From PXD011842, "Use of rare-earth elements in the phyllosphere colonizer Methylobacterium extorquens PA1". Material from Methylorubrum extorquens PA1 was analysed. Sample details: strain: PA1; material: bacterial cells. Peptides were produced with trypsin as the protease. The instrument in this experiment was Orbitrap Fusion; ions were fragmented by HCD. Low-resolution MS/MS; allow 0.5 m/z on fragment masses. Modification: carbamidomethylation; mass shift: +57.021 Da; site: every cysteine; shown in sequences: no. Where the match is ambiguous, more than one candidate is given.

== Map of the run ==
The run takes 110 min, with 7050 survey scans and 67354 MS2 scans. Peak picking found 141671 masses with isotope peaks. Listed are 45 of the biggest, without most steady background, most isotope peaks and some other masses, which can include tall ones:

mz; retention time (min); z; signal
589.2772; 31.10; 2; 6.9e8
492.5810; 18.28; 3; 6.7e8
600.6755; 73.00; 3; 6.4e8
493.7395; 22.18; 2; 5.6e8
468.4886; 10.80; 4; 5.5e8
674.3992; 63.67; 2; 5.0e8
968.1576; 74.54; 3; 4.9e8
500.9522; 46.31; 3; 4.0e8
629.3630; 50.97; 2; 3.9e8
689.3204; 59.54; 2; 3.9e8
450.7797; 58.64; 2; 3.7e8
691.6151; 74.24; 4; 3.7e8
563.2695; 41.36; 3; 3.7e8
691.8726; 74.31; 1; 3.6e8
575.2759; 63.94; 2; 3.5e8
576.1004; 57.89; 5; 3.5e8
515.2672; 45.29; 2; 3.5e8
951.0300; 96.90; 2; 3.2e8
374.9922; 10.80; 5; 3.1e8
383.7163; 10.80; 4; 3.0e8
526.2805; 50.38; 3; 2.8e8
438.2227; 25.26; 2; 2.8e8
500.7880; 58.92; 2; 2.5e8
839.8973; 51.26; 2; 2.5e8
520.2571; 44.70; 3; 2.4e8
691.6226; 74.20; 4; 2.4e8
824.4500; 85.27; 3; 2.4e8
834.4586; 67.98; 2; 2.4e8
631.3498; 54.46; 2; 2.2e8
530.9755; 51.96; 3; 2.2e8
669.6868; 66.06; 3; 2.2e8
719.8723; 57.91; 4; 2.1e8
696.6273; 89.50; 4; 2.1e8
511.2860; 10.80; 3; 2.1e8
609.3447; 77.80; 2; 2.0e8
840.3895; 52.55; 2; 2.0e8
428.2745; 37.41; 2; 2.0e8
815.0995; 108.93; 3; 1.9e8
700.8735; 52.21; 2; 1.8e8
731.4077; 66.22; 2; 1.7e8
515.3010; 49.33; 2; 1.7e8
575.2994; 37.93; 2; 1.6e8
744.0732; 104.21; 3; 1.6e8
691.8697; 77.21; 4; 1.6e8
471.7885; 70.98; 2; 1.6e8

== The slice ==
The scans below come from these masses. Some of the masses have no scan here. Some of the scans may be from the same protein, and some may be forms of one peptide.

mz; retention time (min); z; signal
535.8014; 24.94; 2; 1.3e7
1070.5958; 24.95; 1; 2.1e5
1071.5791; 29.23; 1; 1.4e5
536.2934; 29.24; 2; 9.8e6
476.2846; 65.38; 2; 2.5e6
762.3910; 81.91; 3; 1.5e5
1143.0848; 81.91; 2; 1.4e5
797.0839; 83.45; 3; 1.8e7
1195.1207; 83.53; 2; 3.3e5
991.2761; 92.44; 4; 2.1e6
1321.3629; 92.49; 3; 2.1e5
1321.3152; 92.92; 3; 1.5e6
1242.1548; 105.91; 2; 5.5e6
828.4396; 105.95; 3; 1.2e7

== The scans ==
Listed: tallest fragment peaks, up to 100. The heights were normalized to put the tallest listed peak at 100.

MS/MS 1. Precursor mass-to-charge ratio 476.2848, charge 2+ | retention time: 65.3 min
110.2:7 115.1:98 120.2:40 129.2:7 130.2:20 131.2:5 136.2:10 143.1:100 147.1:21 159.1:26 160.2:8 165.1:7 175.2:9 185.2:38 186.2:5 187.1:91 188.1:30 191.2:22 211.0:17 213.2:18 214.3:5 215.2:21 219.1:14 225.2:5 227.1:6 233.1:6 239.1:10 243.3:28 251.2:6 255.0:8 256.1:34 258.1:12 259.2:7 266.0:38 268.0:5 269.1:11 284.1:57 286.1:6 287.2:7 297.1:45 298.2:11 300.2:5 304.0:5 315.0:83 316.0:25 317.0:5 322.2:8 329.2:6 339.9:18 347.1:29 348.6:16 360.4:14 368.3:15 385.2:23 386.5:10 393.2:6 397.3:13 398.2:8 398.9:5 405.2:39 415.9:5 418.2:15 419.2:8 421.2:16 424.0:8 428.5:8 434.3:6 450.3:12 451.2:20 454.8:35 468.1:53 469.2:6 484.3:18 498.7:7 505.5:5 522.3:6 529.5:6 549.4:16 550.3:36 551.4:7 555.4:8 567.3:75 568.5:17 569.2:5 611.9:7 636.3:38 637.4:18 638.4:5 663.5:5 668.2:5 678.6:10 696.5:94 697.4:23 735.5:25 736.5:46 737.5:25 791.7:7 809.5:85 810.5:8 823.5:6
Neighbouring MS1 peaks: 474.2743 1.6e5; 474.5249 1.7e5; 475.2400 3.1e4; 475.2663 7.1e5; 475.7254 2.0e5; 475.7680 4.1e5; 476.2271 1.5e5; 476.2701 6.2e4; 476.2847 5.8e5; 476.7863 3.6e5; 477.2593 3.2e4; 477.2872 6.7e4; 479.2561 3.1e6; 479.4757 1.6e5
Leading candidate: [+43.0058]-VLEVALHK [90%]
Protein: Methenyltetrahydromethanopterin cyclohydrolase (mch, A0A1P8QVI0, Methylorubrum extorquens)
Peaks accounted for:
147.1: y1
284.1: y2
397.3: y3
468.1: y4
567.3: y5
696.5: y6
809.5: y7
405.2: y7++
143.1: b1
256.1: b2
385.2: b3
484.3: b4
555.4: b5
130.2: y1-NH3
451.2: y4-NH3
115.1: a1
469.2: y4 isotope
568.5: y5 isotope
697.4: y6 isotope
810.5: y7 isotope

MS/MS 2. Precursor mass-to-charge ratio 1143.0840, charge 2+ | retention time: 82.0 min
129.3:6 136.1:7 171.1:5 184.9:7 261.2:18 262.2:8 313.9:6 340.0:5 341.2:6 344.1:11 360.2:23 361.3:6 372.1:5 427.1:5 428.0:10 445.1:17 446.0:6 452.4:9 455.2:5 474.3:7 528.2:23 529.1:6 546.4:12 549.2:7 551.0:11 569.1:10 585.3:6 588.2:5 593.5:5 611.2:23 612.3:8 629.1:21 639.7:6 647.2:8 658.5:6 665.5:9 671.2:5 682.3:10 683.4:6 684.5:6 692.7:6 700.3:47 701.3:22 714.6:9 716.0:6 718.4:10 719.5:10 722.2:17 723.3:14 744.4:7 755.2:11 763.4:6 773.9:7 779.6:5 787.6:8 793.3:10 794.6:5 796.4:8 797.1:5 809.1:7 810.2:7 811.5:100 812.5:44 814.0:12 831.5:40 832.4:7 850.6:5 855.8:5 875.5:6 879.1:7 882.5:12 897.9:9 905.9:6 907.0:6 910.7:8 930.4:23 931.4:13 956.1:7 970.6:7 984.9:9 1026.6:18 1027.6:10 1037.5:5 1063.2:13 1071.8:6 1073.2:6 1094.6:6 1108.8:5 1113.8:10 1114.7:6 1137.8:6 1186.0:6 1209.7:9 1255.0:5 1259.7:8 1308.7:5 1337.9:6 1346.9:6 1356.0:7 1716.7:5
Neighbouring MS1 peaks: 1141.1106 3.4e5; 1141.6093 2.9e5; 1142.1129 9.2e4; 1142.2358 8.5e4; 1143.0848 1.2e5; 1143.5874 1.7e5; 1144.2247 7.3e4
Leading candidate: [+43.0058]-DNATTTALVLESGSAPPASVVNK [85%]
Protein: Methenyltetrahydromethanopterin cyclohydrolase (mch, A0A1P8QVI0, Methylorubrum extorquens)
Peaks accounted for:
261.2: y2
360.2: y3
546.4: y5
714.6: y7
811.5: y8
882.5: y9
1026.6: y11
1113.8: y12
344.1: b3
445.1: b4
647.2: b6
718.4: b7
831.5: b8
930.4: b9
1259.7: b12
1337.9: y14-H2O
427.1: b4-H2O
528.2: b5-H2O
700.3: b7-H2O
361.3: y3 isotope
446.0: b4 isotope
529.1: b5-H2O isotope
812.5: y8 isotope
832.4: b8 isotope
931.4: b9 isotope
1027.6: y11 isotope
1114.7: y12 isotope

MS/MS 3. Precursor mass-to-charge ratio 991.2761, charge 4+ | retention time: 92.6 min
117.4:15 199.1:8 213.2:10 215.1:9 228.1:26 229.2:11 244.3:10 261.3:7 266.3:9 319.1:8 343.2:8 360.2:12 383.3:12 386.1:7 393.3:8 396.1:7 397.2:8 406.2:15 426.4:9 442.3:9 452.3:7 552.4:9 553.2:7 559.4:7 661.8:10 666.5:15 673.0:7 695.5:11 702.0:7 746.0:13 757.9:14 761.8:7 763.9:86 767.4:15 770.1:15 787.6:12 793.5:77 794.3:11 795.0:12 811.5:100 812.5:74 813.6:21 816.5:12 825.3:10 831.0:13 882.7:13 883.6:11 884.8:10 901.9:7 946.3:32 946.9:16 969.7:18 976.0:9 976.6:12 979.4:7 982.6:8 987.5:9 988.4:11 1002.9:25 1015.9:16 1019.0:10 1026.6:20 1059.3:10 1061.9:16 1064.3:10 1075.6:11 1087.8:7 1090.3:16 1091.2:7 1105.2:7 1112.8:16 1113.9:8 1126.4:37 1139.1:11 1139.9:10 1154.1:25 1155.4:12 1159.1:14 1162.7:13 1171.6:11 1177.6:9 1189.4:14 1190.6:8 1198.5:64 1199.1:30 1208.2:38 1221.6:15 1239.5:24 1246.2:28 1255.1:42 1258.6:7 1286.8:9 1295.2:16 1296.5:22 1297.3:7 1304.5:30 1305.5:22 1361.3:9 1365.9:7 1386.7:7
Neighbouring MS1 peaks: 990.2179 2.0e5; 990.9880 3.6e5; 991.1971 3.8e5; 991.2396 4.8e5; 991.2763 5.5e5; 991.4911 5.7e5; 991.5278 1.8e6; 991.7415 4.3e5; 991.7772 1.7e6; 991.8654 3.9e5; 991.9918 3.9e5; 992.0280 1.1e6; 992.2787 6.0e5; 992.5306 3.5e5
Relative to scan 2, the neutral mass is about 1676.92 Da heavier. Shared peaks include that scan's y2, y3, y9 and y11.
Leading candidate: AVAVVEELYKELGYRDNATTTALVLESGSAPPASVVNK [99%]
Protein: Methenyltetrahydromethanopterin cyclohydrolase (mch, A0A1P8QVI0, Methylorubrum extorquens)
Peaks accounted for:
261.3: y2
360.2: y3
882.7: y9
969.7: y10
1026.6: y11
1064.3: y22++
1208.2: y34+++
673.0: b12++
1061.9: b19++
1162.7: b21++
1198.5: b22++
1255.1: b23++
1304.5: b24++
343.2: y3-NH3
1295.2: b24-H2O++
406.2: y8++ or b8++
811.5: y8 or b8

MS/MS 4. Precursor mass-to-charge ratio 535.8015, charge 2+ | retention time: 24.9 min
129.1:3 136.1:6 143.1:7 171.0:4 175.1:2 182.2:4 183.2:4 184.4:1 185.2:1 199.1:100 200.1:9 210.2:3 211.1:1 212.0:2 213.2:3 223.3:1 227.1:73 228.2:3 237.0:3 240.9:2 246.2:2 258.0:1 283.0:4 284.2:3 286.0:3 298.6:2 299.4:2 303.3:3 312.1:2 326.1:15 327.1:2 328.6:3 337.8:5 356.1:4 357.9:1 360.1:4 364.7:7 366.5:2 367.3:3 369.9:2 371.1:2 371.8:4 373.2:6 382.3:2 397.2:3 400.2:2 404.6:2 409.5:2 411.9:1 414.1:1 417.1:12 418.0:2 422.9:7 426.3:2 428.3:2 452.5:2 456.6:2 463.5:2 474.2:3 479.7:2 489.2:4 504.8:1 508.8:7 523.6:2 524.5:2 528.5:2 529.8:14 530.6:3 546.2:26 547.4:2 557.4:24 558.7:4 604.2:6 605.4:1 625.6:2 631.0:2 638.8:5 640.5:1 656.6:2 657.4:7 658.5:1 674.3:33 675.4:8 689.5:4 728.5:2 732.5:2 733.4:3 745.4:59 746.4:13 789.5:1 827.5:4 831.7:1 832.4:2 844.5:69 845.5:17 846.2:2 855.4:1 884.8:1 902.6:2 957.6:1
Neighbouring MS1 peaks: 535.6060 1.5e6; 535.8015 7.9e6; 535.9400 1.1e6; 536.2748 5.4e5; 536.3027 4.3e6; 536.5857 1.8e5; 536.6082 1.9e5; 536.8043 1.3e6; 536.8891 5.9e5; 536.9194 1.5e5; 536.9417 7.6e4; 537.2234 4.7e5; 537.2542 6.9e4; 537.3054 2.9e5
Leading candidate: LIVAQENGAR [99%]
Protein: Methenyltetrahydromethanopterin cyclohydrolase (mch, A0A1P8QVI0, Methylorubrum extorquens)
Peaks accounted for:
246.2: y2
303.3: y3
417.1: y4
546.2: y5
674.3: y6
745.4: y7
844.5: y8
227.1: b2
326.1: b3
397.2: b4
827.5: y8-NH3
199.1: a2
418.0: y4 isotope
547.4: y5 isotope
675.4: y6 isotope
746.4: y7 isotope
845.5: y8 isotope

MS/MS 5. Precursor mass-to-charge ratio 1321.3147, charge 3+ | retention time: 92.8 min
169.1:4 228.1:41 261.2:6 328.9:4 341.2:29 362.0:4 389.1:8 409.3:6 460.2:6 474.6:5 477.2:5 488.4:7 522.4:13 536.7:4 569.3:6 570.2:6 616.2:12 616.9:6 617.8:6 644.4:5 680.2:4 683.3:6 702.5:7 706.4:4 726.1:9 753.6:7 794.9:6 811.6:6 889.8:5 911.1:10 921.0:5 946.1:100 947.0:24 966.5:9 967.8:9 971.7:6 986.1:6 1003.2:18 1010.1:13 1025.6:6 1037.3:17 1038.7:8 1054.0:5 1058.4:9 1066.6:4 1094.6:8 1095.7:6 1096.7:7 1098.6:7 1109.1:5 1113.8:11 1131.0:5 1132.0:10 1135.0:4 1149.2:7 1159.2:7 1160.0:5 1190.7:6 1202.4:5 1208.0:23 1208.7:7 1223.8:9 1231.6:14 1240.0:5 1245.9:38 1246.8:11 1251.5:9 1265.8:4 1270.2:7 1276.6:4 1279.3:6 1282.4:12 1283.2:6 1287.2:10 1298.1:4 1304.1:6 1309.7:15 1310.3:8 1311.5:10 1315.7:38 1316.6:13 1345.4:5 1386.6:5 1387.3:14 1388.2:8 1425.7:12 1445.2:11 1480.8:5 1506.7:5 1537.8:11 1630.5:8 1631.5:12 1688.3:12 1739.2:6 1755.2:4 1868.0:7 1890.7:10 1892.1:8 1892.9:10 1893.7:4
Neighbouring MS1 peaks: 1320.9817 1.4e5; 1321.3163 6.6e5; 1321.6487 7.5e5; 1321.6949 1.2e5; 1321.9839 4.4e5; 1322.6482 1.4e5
Leading candidate: VQLFVDADDADAKQLAEQIPSTTSADHGAPFAEIFSR selected as M+1 [85%]
Protein: Methenyltetrahydromethanopterin cyclohydrolase (mch, A0A1P8QVI0, Methylorubrum extorquens)
Peaks accounted for:
409.3: y3
522.4: y4
966.5: y8
1037.3: y9
1094.6: y10
1231.6: y11
616.2: y11++
1890.7: y18
946.1: y18++
1066.6: y20++
1131.0: y21++
1287.2: y24++
1630.5: y31++
1688.3: y32++
228.1: b2
341.2: b3
488.4: b4
702.5: b6
569.3: b5-H2O
1095.7: y10 isotope

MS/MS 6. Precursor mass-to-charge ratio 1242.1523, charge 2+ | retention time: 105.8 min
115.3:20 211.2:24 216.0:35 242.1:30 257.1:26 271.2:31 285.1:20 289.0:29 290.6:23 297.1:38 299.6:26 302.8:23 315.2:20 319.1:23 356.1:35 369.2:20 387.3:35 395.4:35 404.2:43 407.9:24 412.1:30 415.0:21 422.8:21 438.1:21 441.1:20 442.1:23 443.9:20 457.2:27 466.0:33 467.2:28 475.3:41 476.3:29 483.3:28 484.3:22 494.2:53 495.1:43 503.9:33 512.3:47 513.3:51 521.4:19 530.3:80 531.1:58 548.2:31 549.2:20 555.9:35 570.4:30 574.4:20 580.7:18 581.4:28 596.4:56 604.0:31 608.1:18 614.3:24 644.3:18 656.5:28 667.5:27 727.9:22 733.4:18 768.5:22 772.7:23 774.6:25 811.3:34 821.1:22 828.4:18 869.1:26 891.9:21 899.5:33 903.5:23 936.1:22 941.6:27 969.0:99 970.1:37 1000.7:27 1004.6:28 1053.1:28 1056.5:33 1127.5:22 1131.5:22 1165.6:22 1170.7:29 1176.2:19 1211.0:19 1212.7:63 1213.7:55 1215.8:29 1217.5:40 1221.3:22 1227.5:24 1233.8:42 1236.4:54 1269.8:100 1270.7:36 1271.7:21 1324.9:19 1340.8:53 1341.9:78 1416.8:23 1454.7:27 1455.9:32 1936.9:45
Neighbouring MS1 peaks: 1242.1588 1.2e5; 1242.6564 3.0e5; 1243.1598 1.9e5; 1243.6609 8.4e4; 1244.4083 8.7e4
Leading candidate: SSNTSAPSLNALAGPLVESLVADAAK [90%]
Protein: Methenyltetrahydromethanopterin cyclohydrolase (mch, A0A1P8QVI0, Methylorubrum extorquens)
Peaks accounted for:
404.2: y4
475.3: y5
574.4: y6
774.6: y8
903.5: y9
1212.7: y12
1269.8: y13
1340.8: y14
969.0: y20++
289.0: b3
548.2: b6
457.2: y5-H2O
530.3: b6-H2O
828.4: b9-NH3
941.6: b10-H2O
271.2: y3-H2O or b3-H2O
1213.7: y12 isotope
1270.7: y13 isotope

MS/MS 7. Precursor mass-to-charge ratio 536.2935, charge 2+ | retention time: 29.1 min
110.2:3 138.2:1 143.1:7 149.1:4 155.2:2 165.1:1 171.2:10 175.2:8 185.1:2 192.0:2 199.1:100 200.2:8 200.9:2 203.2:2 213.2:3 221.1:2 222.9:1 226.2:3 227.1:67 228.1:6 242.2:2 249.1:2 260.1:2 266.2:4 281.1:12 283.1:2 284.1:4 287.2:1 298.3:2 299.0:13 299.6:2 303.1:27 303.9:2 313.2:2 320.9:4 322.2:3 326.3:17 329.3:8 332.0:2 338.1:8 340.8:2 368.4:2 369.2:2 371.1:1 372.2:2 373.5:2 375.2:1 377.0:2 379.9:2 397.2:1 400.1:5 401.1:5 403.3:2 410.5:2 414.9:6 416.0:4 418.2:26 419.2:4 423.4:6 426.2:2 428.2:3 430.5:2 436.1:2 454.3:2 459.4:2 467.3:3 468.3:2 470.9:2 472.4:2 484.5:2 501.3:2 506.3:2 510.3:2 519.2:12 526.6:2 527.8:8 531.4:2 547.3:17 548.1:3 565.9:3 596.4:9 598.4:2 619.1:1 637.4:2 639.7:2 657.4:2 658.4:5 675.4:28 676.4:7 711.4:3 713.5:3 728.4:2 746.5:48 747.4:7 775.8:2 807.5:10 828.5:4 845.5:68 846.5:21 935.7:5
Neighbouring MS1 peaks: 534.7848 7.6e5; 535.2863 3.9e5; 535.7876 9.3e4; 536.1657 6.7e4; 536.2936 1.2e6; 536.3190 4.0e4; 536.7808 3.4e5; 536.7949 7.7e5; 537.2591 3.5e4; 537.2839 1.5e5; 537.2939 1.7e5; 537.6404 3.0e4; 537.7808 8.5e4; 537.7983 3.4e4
Against scan 4, this peptide measures about 0.98 Da heavier. Shared peaks include that scan's b2, b3 and y3.
Leading candidate: LIVAQEN[+0.9840]GAR [95%]
Protein: Methenyltetrahydromethanopterin cyclohydrolase (mch, A0A1P8QVI0, Methylorubrum extorquens)
Peaks accounted for:
175.2: y1
303.1: y3
418.2: y4
547.3: y5
675.4: y6
338.1: y6++
746.5: y7
845.5: y8
227.1: b2
326.3: b3
657.4: y6-H2O
658.4: y6-NH3
329.3: y6-H2O++
728.4: y7-H2O
828.5: y8-NH3
637.4: b6-NH3
199.1: a2
298.3: a3
419.2: y4 isotope
548.1: y5 isotope
676.4: y6 isotope
747.4: y7 isotope
846.5: y8 isotope

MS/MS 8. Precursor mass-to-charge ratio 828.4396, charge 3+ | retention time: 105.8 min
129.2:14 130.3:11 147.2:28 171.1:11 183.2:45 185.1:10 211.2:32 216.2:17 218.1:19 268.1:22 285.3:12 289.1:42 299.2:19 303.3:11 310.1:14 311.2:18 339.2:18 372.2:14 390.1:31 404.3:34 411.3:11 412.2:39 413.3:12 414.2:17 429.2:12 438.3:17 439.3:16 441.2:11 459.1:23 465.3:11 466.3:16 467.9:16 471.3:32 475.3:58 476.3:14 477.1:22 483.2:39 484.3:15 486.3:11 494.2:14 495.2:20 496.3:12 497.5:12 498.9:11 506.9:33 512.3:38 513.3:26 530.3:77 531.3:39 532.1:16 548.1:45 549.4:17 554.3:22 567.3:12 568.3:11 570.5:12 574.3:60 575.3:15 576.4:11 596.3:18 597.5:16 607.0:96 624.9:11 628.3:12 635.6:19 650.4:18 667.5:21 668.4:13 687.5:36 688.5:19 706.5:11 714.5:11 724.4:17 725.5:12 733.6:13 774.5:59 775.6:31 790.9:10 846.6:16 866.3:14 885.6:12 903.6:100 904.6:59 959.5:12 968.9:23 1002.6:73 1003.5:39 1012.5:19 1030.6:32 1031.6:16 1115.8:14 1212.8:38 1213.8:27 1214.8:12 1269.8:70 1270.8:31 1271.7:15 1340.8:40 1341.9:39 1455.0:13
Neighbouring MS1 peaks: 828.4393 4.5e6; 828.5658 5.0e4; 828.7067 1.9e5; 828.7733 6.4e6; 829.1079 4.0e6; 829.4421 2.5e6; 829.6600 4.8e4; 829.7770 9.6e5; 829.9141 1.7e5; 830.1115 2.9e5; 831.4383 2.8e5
Same neutral mass as scan 6, in a different charge state and at about the same time. Shared peaks include scan 6's y5, y6, y8, y9, y12, y13, y14 and y20++.
Leading candidate: SSNTSAPSLNALAGPLVESLVADAAK [99%]
Protein: Methenyltetrahydromethanopterin cyclohydrolase (mch, A0A1P8QVI0, Methylorubrum extorquens)
Peaks accounted for:
147.2: y1
218.1: y2
404.3: y4
475.3: y5
574.3: y6
687.5: y7
774.5: y8
903.6: y9
1002.6: y10
1115.8: y11
1212.8: y12
607.0: y12++
1269.8: y13
635.6: y13++
1340.8: y14
968.9: y20++
289.1: b3
390.1: b4
548.1: b6
1030.6: b11
129.2: y1-H2O
372.2: b4-H2O
530.3: b6-H2O
628.3: b7-NH3
1012.5: b11-H2O
846.6: b18-H2O++
959.5: b10 or y20-H2O++
476.3: y5 isotope
575.3: y6 isotope
688.5: y7 isotope
775.6: y8 isotope
904.6: y9 isotope
1003.5: y10 isotope
1031.6: b11 isotope
1213.8: y12 isotope
1270.8: y13 isotope
1341.9: y14 isotope

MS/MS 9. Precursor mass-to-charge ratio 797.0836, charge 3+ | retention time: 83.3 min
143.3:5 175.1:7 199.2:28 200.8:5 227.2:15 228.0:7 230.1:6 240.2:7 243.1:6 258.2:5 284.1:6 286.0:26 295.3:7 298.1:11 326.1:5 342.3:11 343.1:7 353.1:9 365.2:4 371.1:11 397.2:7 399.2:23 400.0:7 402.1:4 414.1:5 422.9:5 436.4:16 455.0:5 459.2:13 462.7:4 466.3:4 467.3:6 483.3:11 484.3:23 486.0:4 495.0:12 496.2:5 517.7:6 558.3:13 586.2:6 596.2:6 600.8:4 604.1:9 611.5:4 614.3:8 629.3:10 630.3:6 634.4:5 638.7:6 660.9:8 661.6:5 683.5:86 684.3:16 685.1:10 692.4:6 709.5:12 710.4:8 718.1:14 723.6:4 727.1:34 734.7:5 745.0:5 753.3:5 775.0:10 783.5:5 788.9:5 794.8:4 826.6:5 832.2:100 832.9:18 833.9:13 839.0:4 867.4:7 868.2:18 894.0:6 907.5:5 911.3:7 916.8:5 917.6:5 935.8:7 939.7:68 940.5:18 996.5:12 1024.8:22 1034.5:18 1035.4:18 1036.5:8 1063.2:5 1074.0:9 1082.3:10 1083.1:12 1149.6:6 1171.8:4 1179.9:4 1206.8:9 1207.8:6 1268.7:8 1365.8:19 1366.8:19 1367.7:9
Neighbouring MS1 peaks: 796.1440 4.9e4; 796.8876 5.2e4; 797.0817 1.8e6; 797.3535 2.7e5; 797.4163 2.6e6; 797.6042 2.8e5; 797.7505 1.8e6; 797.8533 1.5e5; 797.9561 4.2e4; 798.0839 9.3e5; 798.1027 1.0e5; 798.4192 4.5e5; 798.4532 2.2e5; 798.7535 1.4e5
Leading candidate: ILDGIGSAPLSPPHPDFIQAMGR [99%]
Protein: Methenyltetrahydromethanopterin cyclohydrolase (mch, A0A1P8QVI0, Methylorubrum extorquens)
Peaks accounted for:
175.1: y1
1034.5: y9
1268.7: y11
1365.8: y12
683.5: y12++
783.5: y14++
832.2: y15++
911.3: y17++
939.7: y18++
1082.3: y21++
227.2: b2
342.3: b3
399.2: b4
709.5: b8-H2O
199.2: a2
718.1: b15-H2O++ or y13-H2O++
727.1: y13++ or b15++
1024.8: y20++ or b11
400.0: b4 isotope
1366.8: y12 isotope

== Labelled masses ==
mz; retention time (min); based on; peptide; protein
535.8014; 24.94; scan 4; LIVAQENGAR; mch
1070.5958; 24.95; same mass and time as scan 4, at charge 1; LIVAQENGAR; mch
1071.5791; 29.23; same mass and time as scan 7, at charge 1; LIVAQEN[+0.9840]GAR; mch
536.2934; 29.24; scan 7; LIVAQEN[+0.9840]GAR; mch
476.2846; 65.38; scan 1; [+43.0058]-VLEVALHK; mch
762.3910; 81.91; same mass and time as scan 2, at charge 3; [+43.0058]-DNATTTALVLESGSAPPASVVNK; mch
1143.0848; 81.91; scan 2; [+43.0058]-DNATTTALVLESGSAPPASVVNK; mch
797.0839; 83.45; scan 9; ILDGIGSAPLSPPHPDFIQAMGR; mch
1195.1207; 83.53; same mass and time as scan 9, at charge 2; ILDGIGSAPLSPPHPDFIQAMGR; mch
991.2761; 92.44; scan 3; AVAVVEELYKELGYRDNATTTALVLESGSAPPASVVNK; mch
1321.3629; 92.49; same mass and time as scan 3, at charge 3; AVAVVEELYKELGYRDNATTTALVLESGSAPPASVVNK; mch
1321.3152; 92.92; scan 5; VQLFVDADDADAKQLAEQIPSTTSADHGAPFAEIFSR selected as M+1; mch
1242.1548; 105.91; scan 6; SSNTSAPSLNALAGPLVESLVADAAK; mch
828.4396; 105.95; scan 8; SSNTSAPSLNALAGPLVESLVADAAK; mch

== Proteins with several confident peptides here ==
- Scans 1, 2, 3, 4, 5, 6, 7, 8 and 9: 7 peptides of Methenyltetrahydromethanopterin cyclohydrolase (mch, A0A1P8QVI0, Methylorubrum extorquens). These scans cover residues 2-27, 30-39, 123-160, 192-199, 210-232 and 243-279 of its 323 residues.